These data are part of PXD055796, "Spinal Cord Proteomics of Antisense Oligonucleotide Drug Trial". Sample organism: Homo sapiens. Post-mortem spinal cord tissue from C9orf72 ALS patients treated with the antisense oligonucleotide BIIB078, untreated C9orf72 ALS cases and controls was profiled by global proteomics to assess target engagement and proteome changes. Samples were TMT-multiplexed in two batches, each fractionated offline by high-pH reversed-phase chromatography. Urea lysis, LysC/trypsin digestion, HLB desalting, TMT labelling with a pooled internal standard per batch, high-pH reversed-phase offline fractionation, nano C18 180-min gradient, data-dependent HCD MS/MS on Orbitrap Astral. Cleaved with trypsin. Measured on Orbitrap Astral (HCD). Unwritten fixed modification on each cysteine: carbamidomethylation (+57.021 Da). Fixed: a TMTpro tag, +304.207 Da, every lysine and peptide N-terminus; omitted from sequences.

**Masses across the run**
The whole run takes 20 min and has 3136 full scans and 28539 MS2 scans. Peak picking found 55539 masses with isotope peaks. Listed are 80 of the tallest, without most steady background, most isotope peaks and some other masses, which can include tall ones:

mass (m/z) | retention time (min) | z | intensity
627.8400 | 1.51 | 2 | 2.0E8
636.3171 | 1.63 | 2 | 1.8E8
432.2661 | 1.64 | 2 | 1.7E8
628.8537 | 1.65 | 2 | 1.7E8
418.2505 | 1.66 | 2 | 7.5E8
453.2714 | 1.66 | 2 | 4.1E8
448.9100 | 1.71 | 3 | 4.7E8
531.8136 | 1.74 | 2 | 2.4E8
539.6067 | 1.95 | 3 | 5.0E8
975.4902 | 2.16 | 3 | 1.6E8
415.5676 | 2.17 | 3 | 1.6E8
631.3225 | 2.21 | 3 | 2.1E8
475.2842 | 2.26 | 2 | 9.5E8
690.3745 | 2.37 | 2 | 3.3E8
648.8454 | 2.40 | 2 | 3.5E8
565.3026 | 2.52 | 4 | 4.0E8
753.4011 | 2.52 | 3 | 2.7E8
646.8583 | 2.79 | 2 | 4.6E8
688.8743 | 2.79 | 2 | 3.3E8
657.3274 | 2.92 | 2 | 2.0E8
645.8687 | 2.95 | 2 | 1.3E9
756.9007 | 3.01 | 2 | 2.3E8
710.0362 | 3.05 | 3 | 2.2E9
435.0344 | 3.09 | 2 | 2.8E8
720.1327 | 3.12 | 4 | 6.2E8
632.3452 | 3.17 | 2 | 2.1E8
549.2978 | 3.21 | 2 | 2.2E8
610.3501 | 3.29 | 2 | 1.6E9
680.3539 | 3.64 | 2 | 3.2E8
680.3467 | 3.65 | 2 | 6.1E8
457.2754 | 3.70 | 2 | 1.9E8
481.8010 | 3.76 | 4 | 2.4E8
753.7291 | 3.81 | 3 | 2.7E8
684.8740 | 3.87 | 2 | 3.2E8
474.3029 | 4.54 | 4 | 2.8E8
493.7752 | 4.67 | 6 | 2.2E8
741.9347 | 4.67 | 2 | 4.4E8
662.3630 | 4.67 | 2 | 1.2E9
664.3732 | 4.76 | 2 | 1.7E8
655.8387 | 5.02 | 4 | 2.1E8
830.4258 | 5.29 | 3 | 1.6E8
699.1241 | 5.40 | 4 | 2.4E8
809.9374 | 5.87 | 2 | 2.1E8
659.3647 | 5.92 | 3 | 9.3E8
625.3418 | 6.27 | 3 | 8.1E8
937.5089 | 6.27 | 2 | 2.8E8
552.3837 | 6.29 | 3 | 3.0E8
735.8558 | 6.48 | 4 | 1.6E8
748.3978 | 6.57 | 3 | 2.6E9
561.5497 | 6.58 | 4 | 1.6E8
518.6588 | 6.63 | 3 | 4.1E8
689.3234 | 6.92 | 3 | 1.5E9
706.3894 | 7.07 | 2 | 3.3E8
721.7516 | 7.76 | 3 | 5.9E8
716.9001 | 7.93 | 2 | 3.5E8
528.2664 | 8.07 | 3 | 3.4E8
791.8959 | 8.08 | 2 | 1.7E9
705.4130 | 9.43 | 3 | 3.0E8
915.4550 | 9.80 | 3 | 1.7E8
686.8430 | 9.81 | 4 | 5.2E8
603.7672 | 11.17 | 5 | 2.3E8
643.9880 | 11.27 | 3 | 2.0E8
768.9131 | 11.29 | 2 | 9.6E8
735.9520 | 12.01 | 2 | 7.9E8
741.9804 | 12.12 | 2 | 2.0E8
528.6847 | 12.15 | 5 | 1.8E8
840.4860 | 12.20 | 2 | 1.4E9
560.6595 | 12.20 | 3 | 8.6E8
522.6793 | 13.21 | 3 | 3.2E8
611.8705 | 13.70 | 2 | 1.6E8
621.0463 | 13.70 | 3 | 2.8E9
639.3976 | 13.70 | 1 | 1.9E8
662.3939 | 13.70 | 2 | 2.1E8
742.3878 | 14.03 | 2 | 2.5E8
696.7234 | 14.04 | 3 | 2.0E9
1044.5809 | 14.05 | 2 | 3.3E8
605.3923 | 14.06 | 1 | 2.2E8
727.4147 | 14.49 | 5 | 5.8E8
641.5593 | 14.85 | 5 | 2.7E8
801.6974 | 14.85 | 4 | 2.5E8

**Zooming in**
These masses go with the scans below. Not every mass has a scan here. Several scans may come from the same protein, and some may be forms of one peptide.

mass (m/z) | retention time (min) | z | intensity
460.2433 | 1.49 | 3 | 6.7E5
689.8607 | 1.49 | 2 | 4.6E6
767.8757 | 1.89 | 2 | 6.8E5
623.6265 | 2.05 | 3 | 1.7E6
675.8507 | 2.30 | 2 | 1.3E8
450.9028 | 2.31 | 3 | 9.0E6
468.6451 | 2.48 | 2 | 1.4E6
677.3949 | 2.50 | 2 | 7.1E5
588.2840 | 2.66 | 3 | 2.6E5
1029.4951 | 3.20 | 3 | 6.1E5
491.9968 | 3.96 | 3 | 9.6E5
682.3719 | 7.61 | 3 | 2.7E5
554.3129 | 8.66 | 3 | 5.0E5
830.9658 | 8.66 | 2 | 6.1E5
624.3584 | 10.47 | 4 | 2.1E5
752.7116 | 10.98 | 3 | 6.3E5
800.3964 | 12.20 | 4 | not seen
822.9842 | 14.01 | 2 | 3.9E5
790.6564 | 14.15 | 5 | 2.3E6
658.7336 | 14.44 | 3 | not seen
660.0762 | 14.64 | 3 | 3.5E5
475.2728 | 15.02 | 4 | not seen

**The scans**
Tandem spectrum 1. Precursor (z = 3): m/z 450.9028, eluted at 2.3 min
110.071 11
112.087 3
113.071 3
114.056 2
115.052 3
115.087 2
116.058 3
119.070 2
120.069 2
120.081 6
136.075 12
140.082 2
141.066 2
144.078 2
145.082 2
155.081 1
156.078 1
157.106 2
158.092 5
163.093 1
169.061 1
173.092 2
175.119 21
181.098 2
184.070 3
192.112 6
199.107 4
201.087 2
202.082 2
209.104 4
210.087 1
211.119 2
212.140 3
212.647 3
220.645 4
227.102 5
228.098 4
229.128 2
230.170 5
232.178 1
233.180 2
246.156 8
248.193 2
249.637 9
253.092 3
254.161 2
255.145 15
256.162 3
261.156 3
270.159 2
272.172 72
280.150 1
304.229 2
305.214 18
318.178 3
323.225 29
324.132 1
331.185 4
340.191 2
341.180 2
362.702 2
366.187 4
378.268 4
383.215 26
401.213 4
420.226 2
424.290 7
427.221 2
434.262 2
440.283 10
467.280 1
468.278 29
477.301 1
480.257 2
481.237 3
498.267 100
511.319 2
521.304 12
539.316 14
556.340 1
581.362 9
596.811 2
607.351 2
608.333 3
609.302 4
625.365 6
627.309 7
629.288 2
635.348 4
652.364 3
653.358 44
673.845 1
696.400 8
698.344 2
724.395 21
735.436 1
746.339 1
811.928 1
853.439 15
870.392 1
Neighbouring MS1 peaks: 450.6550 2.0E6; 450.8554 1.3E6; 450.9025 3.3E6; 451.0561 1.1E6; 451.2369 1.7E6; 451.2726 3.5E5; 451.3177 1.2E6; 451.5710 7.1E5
Fragment matches:
175.12: y1+ +R
272.17: y2+ +P
401.21: y3+ +E
498.27: y4+ +P
249.64: y4++
627.31: y5+ +E
698.34: y6+ +A
539.32: b2+ +FS
653.36: b3+ +N
724.40: b4+ +A
853.44: b5+ +E
158.09: y1-NH3+
254.16: y2-H2O+
255.15: y2-NH3+
480.26: y4-H2O+
481.24: y4-NH3+
609.30: y5-H2O+
521.30: b2-H2O+
635.35: b3-H2O+
424.29: a1+
511.32: a2+
625.37: a3+
696.40: a4+
173.09: AE-CO internal
184.07: SN-H2O internal
199.11: EP-CO internal
201.09: AE internal
202.08: SN internal
227.10: EP internal
112.09: immonium R-NH3
120.08: immonium F
305.21: intact tag
Call: FSNAEPEPR [99%]
Source protein: Septin-8 (SEPTIN8, Q92599)

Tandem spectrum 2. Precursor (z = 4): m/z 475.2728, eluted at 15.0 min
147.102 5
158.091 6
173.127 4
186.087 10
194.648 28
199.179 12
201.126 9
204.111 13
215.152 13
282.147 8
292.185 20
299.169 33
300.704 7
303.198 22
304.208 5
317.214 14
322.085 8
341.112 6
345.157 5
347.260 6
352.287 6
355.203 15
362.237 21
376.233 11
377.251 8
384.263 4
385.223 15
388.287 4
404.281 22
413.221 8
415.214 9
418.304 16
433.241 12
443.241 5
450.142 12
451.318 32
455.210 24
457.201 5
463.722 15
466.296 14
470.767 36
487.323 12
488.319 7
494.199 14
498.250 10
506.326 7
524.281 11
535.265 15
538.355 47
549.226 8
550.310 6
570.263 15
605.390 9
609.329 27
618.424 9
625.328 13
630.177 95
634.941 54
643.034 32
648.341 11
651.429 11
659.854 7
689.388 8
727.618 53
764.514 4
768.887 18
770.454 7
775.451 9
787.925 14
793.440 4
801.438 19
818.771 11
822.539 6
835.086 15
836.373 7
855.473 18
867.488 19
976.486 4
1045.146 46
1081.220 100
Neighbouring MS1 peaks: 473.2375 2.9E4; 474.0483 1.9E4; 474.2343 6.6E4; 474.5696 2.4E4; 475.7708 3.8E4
Fragment matches: nothing assigned
Call: unidentified

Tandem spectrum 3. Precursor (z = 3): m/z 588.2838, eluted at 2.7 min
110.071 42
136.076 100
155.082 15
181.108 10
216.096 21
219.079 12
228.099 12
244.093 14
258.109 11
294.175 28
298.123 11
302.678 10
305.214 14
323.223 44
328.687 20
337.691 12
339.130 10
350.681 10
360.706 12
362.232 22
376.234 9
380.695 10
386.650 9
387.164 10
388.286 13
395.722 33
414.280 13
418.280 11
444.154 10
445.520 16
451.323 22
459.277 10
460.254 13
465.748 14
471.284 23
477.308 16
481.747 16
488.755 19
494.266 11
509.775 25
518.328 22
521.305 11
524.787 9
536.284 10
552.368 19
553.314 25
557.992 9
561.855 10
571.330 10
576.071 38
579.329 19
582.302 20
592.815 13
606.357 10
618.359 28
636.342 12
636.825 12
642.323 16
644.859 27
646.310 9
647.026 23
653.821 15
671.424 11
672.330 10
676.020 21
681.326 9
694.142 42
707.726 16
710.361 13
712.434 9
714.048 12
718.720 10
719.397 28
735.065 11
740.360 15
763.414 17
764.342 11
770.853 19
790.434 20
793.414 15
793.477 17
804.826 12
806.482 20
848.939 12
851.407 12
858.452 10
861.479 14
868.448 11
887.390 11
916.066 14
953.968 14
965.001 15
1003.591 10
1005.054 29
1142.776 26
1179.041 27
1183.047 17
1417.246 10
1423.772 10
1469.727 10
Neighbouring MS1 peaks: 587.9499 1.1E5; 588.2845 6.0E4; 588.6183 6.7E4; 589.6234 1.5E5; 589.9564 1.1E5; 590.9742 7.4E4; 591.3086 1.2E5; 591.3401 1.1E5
Fragment matches:
362.23: b1+ +G
518.33: b3+ +VG
719.40: b5+ +SN
790.43: b6+ +A
861.48: b7+ +A
136.08: immonium Y
305.21: intact tag
Call: GVGSNAATSQM[+15.9949]AGGYA at M+1 [35%] / something unlisted [65%]
Source protein: Plasmolipin (PLLP, Q9Y342), if the peptide is right

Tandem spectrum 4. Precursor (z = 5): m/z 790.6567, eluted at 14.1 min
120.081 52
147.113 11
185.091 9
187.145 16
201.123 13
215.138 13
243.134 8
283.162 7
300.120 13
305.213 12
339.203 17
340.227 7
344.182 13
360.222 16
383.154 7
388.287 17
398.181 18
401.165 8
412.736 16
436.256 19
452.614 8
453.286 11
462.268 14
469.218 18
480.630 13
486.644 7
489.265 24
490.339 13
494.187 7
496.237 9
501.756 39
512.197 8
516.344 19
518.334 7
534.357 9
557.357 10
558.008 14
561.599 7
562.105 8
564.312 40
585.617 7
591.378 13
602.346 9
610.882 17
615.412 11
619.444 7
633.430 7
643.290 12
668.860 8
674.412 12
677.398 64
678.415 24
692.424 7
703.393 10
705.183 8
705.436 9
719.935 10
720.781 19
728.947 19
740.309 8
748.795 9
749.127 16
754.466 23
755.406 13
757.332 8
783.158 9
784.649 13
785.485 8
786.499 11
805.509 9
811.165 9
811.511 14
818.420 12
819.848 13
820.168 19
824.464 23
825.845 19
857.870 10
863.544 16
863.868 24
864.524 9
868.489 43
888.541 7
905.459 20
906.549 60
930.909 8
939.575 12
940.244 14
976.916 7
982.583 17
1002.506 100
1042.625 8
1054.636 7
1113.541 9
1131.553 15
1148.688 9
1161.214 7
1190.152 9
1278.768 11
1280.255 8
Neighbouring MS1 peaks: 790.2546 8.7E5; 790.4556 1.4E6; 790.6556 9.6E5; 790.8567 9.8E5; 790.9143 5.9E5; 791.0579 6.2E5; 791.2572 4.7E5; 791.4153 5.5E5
Fragment matches: nothing assigned
Call: unassigned

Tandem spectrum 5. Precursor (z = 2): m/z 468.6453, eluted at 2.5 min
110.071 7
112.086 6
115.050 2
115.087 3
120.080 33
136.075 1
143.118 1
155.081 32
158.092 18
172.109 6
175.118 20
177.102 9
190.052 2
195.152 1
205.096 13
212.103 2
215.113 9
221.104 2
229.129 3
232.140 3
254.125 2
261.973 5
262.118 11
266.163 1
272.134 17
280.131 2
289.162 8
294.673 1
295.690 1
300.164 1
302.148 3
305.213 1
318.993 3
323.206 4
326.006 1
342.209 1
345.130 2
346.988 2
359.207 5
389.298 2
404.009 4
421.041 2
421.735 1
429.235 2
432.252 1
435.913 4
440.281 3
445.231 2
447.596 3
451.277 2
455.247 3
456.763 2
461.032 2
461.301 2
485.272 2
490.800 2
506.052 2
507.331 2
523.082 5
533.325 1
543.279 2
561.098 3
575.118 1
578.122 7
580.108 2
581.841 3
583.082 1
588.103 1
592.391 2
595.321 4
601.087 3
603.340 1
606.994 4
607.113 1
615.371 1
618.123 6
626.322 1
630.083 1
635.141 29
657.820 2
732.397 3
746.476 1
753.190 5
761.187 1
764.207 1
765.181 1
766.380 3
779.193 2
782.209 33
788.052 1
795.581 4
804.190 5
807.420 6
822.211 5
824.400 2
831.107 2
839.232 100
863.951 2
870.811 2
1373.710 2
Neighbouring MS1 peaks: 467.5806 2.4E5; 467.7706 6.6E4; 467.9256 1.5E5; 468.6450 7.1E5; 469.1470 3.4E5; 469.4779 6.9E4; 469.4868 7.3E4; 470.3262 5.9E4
Fragment matches: nothing assigned
Call: no reliable match

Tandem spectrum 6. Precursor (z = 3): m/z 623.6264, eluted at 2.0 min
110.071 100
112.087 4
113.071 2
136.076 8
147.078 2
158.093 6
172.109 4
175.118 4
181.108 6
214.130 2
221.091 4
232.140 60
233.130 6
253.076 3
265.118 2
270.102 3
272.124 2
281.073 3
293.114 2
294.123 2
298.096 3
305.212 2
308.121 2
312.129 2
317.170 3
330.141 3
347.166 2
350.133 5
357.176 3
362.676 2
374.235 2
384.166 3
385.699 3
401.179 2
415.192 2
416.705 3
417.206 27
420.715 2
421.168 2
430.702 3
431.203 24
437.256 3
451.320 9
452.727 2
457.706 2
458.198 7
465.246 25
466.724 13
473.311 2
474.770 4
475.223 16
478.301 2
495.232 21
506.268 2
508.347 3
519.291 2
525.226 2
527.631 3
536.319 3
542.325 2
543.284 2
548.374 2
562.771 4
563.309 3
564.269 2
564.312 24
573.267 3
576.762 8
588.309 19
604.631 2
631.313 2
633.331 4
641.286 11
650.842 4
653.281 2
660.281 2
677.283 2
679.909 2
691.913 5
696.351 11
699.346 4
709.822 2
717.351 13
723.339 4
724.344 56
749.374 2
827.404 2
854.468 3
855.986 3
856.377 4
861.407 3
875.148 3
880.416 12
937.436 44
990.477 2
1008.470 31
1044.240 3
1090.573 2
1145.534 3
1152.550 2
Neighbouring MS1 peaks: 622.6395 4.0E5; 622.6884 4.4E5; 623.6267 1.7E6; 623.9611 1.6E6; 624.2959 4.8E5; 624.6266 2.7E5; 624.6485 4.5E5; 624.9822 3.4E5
Fragment matches:
175.12: y1+ +R
232.14: y2+ +G
347.17: y3+ +D
475.22: y5+ +GA
588.31: y6+ +L
717.35: y7+ +E
880.42: y8+ +Y
937.44: y9+ +G
1008.47: y10+ +A
1145.53: y11+ +H
573.27: y11++
653.28: y12++ +C
465.25: b1+ +C
564.31: b2+ +V
724.34: b3+ +C
861.41: b4+ +H
431.20: b4++
466.72: b5++ +A
495.23: b6++ +G
576.76: b7++ +Y
641.29: b8++ +E
158.09: y1-NH3+
214.13: y2-H2O+
330.14: y3-NH3+
401.18: y4-NH3+
458.20: y5-NH3+
699.35: y7-H2O+
564.27: y11-H2O++
437.26: a1+
536.32: a2+
696.35: a3+
221.09: GY internal
265.12: YE-CO internal
270.10: CH-CO internal
293.11: YE internal
298.10: CH internal
350.13: GYE internal
357.18: LGAD internal
421.17: AGYE internal
110.07: immonium H
112.09: immonium R-NH3
136.08: immonium Y
305.21: intact tag
Call: CVCHAGYELGADGR [99%]
Source protein: Multiple epidermal growth factor-like domains protein 6 (MEGF6, O75095)

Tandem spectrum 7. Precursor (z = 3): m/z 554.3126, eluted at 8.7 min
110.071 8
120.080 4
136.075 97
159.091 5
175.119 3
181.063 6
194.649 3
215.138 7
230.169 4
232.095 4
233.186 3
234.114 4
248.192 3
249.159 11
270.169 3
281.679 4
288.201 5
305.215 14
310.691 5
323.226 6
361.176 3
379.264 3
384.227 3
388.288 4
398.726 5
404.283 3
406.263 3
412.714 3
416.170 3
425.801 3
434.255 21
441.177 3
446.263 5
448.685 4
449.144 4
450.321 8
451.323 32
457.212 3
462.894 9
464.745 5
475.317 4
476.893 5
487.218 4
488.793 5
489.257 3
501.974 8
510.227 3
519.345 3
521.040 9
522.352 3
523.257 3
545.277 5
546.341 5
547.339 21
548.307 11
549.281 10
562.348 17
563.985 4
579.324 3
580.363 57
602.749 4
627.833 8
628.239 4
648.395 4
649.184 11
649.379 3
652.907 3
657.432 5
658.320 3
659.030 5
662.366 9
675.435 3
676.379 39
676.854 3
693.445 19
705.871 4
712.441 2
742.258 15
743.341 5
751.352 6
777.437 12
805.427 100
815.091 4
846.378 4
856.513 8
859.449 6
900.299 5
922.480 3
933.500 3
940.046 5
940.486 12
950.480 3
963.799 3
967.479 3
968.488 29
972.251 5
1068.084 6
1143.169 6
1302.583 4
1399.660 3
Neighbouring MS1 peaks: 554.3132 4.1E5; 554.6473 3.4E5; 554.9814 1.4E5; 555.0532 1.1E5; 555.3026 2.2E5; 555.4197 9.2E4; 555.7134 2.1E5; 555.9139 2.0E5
Fragment matches:
451.32: y1+ +K
580.36: y2+ +E
693.45: y3+ +L
856.51: y4+ +Y
434.26: b1+ +E
547.34: b2+ +L
676.38: b3+ +E
805.43: b4+ +E
968.49: b5+ +Y
562.35: y2-H2O+
281.68: y2-H2O++
675.44: y3-H2O+
549.28: y6-NH3++
950.48: b5-H2O+
406.26: a1+
519.35: a2+
648.40: a3+
548.31: parent-H2O+++
136.08: immonium Y
305.22: intact tag
Call: ELEEYLEK [99%]
Source protein: Cleavage and polyadenylation specificity factor subunit 2 (CPSF2, Q9P2I0)

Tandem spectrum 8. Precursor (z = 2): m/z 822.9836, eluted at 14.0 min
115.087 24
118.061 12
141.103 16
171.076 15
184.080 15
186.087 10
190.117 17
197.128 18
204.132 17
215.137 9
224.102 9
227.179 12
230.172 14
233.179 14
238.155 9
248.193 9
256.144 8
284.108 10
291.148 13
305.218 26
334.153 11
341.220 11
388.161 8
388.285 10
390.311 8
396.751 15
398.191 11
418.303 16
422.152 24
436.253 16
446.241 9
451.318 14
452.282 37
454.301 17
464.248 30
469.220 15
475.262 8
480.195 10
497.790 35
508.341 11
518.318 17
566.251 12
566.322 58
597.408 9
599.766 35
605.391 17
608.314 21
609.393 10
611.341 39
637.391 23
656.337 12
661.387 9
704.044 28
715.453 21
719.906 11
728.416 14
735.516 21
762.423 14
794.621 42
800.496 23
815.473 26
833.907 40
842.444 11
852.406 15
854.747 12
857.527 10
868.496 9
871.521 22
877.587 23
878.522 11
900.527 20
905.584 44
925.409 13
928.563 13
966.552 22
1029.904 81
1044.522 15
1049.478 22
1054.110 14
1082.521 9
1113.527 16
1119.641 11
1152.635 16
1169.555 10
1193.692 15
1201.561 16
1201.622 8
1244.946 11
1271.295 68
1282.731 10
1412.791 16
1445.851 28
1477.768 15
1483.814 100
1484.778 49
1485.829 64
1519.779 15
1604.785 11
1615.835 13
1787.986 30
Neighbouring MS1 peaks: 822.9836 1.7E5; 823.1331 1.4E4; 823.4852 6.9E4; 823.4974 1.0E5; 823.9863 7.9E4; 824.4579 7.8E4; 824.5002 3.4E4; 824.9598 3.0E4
Fragment matches:
464.25: y4+
966.55: y8+
1193.69: y10+ +NI
452.28: b1+ +F
566.32: b2+ +N
905.58: b5+ +ILI
446.24: y4-H2O+
475.26: y8-NH3++
661.39: b3-H2O+
877.59: a5+
Call: FNILILYSTTR [90%]
Source protein: F-box only protein 4 (FBXO4, Q9UKT5)

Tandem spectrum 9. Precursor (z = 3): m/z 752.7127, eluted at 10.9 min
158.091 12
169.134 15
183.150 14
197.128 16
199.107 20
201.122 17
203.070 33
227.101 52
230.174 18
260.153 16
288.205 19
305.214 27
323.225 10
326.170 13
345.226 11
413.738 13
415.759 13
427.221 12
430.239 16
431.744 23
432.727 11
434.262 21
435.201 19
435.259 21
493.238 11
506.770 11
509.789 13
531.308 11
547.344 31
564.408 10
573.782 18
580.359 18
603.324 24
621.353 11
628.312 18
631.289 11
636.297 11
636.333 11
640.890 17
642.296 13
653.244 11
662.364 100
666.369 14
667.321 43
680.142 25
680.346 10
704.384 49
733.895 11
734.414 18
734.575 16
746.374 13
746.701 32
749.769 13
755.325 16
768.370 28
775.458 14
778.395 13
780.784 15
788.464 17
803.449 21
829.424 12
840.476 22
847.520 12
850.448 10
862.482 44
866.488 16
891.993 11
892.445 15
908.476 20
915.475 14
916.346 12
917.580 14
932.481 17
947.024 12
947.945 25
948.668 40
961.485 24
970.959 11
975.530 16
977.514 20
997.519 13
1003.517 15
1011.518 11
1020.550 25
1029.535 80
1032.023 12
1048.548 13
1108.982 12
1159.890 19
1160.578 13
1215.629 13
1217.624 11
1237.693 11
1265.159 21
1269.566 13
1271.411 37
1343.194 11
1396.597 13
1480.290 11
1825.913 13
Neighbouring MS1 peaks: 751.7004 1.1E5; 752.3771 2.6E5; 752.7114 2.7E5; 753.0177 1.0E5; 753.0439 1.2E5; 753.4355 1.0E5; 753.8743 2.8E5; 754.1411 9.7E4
Fragment matches:
288.21: y2+ +LR
667.32: y5+ +MTM[+15.9949]
768.37: y6+ +T
434.26: b1+ +E
547.34: b2+ +L
662.36: b3+ +D
775.46: b4+ +L
862.48: b5+ +S
977.51: b6+ +D
1048.55: b7+ +A
158.09: y1-NH3+
803.45: y7-CH4SO+
1029.54: y9-CH4SO+
631.29: y11-NH3++
1020.55: a7+
746.37: parent-H2O+++
746.70: parent-NH3+++
326.17: PEV internal
427.22: PEVT internal
305.21: intact tag
Call: ELDLSDANPEVTMTM[+15.9949]LR at M+1 [75%] / ELDLSDANPEVTM[+15.9949]TMLR at M+1 [25%]
Positional isomers that this scan does not fully resolve.
Source protein: Rabankyrin-5 (ANKFY1, Q9P2R3)

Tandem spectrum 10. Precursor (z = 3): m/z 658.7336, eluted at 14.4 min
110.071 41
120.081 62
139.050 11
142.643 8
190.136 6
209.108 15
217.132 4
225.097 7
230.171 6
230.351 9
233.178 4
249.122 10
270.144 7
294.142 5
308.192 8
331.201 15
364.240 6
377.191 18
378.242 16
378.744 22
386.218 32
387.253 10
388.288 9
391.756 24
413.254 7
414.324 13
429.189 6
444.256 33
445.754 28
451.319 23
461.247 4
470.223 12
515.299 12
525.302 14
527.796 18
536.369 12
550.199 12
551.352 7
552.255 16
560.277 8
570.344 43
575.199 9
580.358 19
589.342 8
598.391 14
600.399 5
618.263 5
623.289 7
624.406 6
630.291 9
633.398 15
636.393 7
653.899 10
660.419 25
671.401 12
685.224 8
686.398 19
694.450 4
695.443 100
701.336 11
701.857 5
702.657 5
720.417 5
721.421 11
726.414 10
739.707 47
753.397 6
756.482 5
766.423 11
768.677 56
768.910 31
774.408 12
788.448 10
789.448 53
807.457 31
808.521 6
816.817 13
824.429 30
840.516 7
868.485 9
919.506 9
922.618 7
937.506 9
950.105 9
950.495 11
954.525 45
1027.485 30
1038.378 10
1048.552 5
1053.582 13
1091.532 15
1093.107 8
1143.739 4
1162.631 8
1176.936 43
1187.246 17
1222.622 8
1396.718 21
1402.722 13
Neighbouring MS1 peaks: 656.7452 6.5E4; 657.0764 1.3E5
Fragment matches:
451.32: y1+ +K
598.39: y2+ +F
695.44: y3+ +P
808.52: y4+ +I
671.40: y9++
633.40: b3+ +ITN
720.42: b4+ +S
807.46: b5+ +S
954.53: b6+ +F
1053.58: b7+ +V
789.45: b5-H2O+
937.51: b6-NH3+
120.08: immonium F
Call: ITNSSFVLIPFK [99%]
Source protein: Transmembrane channel-like protein 7 (TMC7, Q7Z402)

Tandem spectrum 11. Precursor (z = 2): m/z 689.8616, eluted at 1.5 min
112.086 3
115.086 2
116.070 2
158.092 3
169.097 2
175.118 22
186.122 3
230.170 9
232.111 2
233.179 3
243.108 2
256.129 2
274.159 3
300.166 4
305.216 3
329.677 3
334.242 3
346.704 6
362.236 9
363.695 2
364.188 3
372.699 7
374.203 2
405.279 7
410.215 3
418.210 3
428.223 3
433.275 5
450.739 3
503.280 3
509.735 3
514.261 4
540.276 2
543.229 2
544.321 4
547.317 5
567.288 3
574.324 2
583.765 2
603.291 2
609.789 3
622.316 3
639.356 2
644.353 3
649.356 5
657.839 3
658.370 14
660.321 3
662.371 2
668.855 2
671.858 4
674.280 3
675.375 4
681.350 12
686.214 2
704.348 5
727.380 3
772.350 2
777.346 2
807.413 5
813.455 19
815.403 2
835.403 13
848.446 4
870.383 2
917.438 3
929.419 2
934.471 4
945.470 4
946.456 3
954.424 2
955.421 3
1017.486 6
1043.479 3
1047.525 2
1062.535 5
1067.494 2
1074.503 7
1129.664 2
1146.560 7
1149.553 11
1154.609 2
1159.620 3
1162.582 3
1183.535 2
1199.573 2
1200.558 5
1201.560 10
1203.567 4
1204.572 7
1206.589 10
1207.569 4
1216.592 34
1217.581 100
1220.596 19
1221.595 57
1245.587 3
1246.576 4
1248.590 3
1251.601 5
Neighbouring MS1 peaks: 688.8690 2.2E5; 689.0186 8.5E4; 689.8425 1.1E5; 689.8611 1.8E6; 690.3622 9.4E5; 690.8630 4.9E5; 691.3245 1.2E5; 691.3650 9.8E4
Fragment matches:
175.12: y1+ +R
544.32: y5+
704.35: y6+ +C
946.46: y8+ +NQ
1017.49: y9+ +A
362.24: b1+ +G
433.28: b2+ +A
547.32: b3+ +N
675.38: b4+ +Q
835.40: b5+ +C
934.47: b6+ +V
1062.54: b7+ +Q
158.09: y1-NH3+
300.17: y3-NH3+
428.22: y4-NH3+
929.42: y8-NH3+
917.44: b6-NH3+
334.24: a1+
405.28: a2+
807.41: a5+
681.35: parent-NH3++
112.09: immonium R-NH3
305.22: intact tag
Call: GANQCVQAAR [99%]
Source protein: Ribokinase (RBKS, Q9H477)

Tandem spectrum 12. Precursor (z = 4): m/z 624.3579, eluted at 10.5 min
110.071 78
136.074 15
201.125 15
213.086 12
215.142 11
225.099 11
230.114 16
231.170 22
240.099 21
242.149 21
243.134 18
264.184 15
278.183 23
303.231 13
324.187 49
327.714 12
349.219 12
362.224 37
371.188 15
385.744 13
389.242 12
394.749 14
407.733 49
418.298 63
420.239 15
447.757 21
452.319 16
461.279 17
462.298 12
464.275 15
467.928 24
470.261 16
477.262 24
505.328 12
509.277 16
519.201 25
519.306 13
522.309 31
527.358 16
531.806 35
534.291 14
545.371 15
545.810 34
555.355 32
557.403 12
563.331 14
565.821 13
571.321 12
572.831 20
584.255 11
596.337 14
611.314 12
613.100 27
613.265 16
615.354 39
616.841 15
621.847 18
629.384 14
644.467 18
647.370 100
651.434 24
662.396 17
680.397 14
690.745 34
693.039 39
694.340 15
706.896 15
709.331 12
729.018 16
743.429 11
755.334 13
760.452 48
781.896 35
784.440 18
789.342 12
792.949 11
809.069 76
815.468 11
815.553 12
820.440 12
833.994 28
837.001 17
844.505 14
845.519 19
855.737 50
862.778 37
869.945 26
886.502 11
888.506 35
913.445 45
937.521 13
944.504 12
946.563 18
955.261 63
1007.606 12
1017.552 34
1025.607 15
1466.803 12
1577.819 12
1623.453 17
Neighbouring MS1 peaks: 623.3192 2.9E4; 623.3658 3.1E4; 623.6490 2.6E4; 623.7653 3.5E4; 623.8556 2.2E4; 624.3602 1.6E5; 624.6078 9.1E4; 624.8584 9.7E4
Fragment matches:
651.43: y3+ +SLK
394.75: y4++ +H
845.52: y5+ +G
946.56: y6+ +T
522.31: y7++ +P
572.83: y8++ +T
629.38: y9++ +I
784.44: y11++ +YF
647.37: y14+++ +VCL
693.04: y15+++ +H
418.30: b1+ +I
555.36: b2+ +H
278.18: b2++
327.71: b3++ +V
407.73: b4++ +C
464.28: b5++ +L
545.81: b6++ +Y
385.74: y4-H2O++
1025.61: y7-H2O+
527.36: a2+
584.26: CLYF internal
110.07: immonium H
136.07: immonium Y
Call: IHVCLYFITPTGHSLK [99%]
Source protein: Septin-8 (SEPTIN8, Q92599)

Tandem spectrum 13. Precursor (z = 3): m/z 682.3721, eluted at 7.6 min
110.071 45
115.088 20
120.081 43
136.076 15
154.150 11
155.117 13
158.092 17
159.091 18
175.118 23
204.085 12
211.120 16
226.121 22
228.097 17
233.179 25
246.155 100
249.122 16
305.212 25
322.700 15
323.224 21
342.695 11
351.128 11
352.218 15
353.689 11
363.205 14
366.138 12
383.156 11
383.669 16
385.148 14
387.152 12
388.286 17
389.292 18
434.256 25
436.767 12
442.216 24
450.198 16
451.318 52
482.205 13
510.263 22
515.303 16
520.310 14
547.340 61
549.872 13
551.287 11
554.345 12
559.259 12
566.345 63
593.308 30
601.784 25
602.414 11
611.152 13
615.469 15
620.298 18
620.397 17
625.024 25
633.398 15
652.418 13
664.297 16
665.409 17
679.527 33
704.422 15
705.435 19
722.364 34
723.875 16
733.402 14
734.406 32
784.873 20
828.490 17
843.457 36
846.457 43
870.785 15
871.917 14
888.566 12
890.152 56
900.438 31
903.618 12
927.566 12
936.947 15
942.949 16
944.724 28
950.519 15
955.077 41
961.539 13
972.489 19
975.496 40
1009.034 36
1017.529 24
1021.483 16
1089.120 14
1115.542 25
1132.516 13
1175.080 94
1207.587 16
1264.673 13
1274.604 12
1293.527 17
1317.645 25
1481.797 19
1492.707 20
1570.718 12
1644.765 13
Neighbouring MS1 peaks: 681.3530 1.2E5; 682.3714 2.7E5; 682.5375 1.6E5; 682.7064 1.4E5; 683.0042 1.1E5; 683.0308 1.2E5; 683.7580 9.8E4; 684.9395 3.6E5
Fragment matches:
451.32: y1+ +K
566.35: y2+ +D
665.41: y3+ +V
434.26: b1+ +E
547.34: b2+ +L
846.46: b5+ +PSD
975.50: b6+ +E
120.08: immonium F
305.21: intact tag
Call: ELPSDERFTVDK at M+1 [90%]
Source protein: Neuronal cell adhesion molecule (NRCAM, Q92823)

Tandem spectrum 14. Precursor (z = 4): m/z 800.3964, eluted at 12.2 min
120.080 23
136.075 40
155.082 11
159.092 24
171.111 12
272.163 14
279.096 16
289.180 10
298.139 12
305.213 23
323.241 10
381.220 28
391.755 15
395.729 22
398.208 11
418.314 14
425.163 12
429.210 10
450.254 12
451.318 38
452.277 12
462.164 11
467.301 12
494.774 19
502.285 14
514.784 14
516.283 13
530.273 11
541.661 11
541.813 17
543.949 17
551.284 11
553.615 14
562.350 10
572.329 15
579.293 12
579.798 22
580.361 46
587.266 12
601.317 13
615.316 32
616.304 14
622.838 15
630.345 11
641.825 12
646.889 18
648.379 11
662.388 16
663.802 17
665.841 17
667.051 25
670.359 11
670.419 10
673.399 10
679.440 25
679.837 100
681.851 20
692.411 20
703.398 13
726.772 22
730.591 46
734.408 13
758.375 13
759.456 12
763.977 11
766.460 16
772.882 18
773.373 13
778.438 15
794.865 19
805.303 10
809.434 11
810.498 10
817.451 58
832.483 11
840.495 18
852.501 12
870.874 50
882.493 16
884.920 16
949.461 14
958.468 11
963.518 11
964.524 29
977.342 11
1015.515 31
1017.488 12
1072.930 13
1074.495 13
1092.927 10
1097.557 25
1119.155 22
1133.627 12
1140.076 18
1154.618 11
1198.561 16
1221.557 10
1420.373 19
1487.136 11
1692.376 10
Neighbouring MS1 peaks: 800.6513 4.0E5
Fragment matches:
451.32: y1+ +K
580.36: y2+ +E
679.44: y3+ +V
766.46: y4+ +S
450.25: b5++
551.28: b7++ +SD
579.80: b8++ +G
615.32: b9++ +A
679.84: b10++ +E
772.88: b11++ +W
958.47: b14++ +LEE
562.35: y2-H2O+
964.52: y6-H2O+
949.46: b14-H2O++
429.21: EWL internal
159.09: immonium W
305.21: intact tag
Call: LHICASDGAEWLEEATEDTSVEK [99%]
Source protein: Ubiquitin-associated domain-containing protein 1 (UBAC1, Q9BSL1)

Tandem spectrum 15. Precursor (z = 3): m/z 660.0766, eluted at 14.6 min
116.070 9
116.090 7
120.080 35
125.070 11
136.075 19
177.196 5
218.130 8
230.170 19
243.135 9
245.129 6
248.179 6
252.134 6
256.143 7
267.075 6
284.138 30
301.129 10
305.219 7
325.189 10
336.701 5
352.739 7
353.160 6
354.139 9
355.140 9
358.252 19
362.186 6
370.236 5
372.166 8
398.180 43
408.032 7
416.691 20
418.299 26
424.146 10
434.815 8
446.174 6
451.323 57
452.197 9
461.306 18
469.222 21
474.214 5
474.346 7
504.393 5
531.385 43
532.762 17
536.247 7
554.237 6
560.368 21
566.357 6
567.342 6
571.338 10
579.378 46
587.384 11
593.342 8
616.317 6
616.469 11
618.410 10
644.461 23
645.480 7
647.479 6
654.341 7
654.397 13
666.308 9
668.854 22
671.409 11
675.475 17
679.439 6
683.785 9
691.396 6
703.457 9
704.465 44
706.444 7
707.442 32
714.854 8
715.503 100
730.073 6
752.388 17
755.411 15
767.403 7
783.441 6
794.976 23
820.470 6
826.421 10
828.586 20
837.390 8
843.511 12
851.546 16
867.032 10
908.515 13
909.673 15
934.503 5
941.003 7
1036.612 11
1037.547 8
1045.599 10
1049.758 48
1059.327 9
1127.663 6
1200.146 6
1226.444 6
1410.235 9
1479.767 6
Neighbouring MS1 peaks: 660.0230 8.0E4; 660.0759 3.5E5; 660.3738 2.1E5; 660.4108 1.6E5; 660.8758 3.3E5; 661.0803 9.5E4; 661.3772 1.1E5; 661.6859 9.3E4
Fragment matches:
451.32: y1+ +K
579.38: y2+ +Q
707.44: y3+ +Q
908.52: y5+ +SN
1037.55: y6+ +E
418.30: b1+ +L
531.39: b2+ +L
644.46: b3+ +I
715.50: b4+ +A
828.59: b5+ +L
616.47: a3+
654.40: parent-NH3+++
Call: LLIALLESNQQK [99%]
Source protein: Serine--tRNA ligase, mitochondrial (SARS2, Q9NP81)

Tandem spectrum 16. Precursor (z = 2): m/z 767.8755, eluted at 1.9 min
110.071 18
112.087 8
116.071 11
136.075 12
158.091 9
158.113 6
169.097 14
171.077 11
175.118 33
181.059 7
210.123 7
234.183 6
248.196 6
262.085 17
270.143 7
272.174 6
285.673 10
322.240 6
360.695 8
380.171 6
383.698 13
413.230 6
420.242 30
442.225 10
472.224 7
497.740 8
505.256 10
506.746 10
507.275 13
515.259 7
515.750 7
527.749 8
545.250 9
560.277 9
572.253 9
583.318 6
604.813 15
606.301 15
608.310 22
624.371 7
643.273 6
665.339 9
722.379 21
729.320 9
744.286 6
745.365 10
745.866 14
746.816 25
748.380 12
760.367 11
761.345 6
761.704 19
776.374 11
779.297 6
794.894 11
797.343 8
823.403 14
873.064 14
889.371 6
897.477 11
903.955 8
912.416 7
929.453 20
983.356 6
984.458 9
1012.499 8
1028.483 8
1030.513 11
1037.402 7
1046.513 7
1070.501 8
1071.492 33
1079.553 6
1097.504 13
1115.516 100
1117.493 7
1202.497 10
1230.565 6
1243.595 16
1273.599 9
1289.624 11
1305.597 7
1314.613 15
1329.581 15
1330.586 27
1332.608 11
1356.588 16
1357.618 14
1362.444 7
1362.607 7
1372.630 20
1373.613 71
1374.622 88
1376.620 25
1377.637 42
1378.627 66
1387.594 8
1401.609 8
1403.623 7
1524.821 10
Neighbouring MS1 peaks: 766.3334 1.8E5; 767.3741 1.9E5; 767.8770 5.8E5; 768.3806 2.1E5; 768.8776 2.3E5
Fragment matches:
175.12: y1+ +R
505.26: y4+ +CVA
606.30: y5+ +T
1028.48: y9+
1115.52: y10+ +S
420.24: b1+ +D
507.28: b2+ +S
665.34: b4+ +TG
929.45: b6+ +TY
1030.51: b7+ +T
158.09: y1-NH3+
1097.50: y10-H2O+
748.38: b5-H2O+
1012.50: b7-H2O+
112.09: immonium R-NH3
136.08: immonium Y
Call: DSTGTYTCVAR [99%]
Source protein: Neuronal cell adhesion molecule (NRCAM, Q92823)

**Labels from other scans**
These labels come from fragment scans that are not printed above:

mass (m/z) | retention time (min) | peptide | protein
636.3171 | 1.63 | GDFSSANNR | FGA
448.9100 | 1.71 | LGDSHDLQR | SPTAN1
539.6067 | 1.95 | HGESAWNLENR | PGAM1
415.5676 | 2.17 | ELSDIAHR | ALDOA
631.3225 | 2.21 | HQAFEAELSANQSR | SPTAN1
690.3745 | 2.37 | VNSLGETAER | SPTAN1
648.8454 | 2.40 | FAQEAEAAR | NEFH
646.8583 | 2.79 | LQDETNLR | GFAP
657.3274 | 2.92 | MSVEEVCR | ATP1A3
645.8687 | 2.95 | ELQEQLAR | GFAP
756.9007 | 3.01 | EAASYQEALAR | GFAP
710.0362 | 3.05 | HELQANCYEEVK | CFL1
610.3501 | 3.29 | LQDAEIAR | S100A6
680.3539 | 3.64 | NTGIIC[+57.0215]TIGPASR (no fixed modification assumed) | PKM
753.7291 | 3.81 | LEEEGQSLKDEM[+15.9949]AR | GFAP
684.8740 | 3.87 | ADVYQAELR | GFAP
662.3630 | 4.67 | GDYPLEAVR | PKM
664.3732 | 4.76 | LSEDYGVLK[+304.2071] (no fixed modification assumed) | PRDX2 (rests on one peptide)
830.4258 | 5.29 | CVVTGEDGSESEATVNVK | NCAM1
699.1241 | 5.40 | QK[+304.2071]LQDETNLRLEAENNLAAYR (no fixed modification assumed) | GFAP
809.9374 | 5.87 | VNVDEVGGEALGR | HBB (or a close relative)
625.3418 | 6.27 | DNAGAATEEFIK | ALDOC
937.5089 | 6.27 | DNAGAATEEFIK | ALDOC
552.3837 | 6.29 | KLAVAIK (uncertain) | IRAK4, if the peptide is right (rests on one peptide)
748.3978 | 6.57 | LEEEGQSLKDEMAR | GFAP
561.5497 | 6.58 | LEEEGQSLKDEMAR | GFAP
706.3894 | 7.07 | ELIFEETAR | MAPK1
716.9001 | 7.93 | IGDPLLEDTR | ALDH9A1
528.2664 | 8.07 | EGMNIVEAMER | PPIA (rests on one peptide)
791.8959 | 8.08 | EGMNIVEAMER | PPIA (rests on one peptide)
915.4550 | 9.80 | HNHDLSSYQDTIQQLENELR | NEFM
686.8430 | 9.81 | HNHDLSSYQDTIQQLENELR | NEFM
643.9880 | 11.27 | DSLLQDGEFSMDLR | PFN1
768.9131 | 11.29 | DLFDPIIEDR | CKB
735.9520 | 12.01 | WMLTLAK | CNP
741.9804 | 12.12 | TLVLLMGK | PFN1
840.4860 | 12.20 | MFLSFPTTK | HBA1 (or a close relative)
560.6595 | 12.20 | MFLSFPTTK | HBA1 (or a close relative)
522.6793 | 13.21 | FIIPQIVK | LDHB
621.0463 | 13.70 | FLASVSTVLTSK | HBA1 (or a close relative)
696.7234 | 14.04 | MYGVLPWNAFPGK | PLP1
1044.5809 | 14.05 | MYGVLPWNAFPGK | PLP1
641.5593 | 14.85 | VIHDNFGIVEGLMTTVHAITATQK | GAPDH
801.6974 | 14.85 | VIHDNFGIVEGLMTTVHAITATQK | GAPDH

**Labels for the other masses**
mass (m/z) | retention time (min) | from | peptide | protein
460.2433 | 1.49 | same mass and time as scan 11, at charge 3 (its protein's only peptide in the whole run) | GANQCVQAAR | RBKS (rests on one peptide)
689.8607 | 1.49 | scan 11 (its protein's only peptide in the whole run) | GANQCVQAAR | RBKS (rests on one peptide)
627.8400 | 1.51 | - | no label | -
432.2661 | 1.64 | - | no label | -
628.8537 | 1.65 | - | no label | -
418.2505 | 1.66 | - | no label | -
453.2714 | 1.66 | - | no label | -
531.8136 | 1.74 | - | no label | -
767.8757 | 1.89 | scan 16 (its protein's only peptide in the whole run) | DSTGTYTCVAR | NRCAM (rests on one peptide)
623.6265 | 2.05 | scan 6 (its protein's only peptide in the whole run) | CVCHAGYELGADGR | MEGF6 (rests on one peptide)
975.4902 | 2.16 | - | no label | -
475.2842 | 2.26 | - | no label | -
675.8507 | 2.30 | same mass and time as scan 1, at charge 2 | FSNAEPEPR | SEPTIN8
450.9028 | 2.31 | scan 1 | FSNAEPEPR | SEPTIN8
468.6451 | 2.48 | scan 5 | no label | -
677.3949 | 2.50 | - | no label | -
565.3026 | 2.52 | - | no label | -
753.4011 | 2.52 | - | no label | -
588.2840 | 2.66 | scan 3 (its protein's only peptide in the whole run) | GVGSNAATSQM[+15.9949]AGGYA at M+1 (only a guess) | PLLP, if the peptide is right (rests on one peptide)
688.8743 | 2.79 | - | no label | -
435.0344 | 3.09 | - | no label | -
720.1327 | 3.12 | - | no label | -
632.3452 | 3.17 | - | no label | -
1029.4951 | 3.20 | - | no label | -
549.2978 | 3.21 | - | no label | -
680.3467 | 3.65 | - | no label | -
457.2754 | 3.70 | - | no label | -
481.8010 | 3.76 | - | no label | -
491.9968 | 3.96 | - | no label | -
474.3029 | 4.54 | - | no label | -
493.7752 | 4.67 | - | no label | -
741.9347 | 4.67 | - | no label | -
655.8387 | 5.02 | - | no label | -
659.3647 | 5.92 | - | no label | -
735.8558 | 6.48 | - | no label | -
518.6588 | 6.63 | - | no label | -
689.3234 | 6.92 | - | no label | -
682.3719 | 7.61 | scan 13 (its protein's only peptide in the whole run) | ELPSDERFTVDK at M+1 | NRCAM (rests on one peptide)
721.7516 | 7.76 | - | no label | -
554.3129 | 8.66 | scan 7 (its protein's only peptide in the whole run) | ELEEYLEK | CPSF2 (rests on one peptide)
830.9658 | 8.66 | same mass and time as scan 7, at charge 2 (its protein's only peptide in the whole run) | ELEEYLEK | CPSF2 (rests on one peptide)
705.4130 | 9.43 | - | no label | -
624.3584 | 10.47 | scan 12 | IHVCLYFITPTGHSLK | SEPTIN8
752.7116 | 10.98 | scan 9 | ELDLSDANPEVTMTM[+15.9949]LR at M+1 (site uncertain) | ANKFY1
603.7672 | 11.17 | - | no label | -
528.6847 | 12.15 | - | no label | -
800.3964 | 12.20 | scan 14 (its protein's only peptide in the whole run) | LHICASDGAEWLEEATEDTSVEK | UBAC1 (rests on one peptide)
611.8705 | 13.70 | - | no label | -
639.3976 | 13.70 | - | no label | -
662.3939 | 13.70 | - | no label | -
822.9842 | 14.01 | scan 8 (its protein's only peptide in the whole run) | FNILILYSTTR | FBXO4 (rests on one peptide)
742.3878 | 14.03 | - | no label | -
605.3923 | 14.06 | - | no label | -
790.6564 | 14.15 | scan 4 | no label | -
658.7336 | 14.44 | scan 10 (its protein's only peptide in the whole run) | ITNSSFVLIPFK | TMC7 (rests on one peptide)
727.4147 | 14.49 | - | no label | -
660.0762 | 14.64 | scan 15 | LLIALLESNQQK | SARS2
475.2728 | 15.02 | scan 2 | no label | -

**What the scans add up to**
- Scans 1 and 12: 2 peptides of Septin-8 (SEPTIN8, Q92599). These scans cover residues 9-17 and 150-165 of its 483 residues.
- Scans 13 and 16: 2 peptides of Neuronal cell adhesion molecule (NRCAM, Q92823). These scans cover residues 518-528 and 587-598 of its 1304 residues.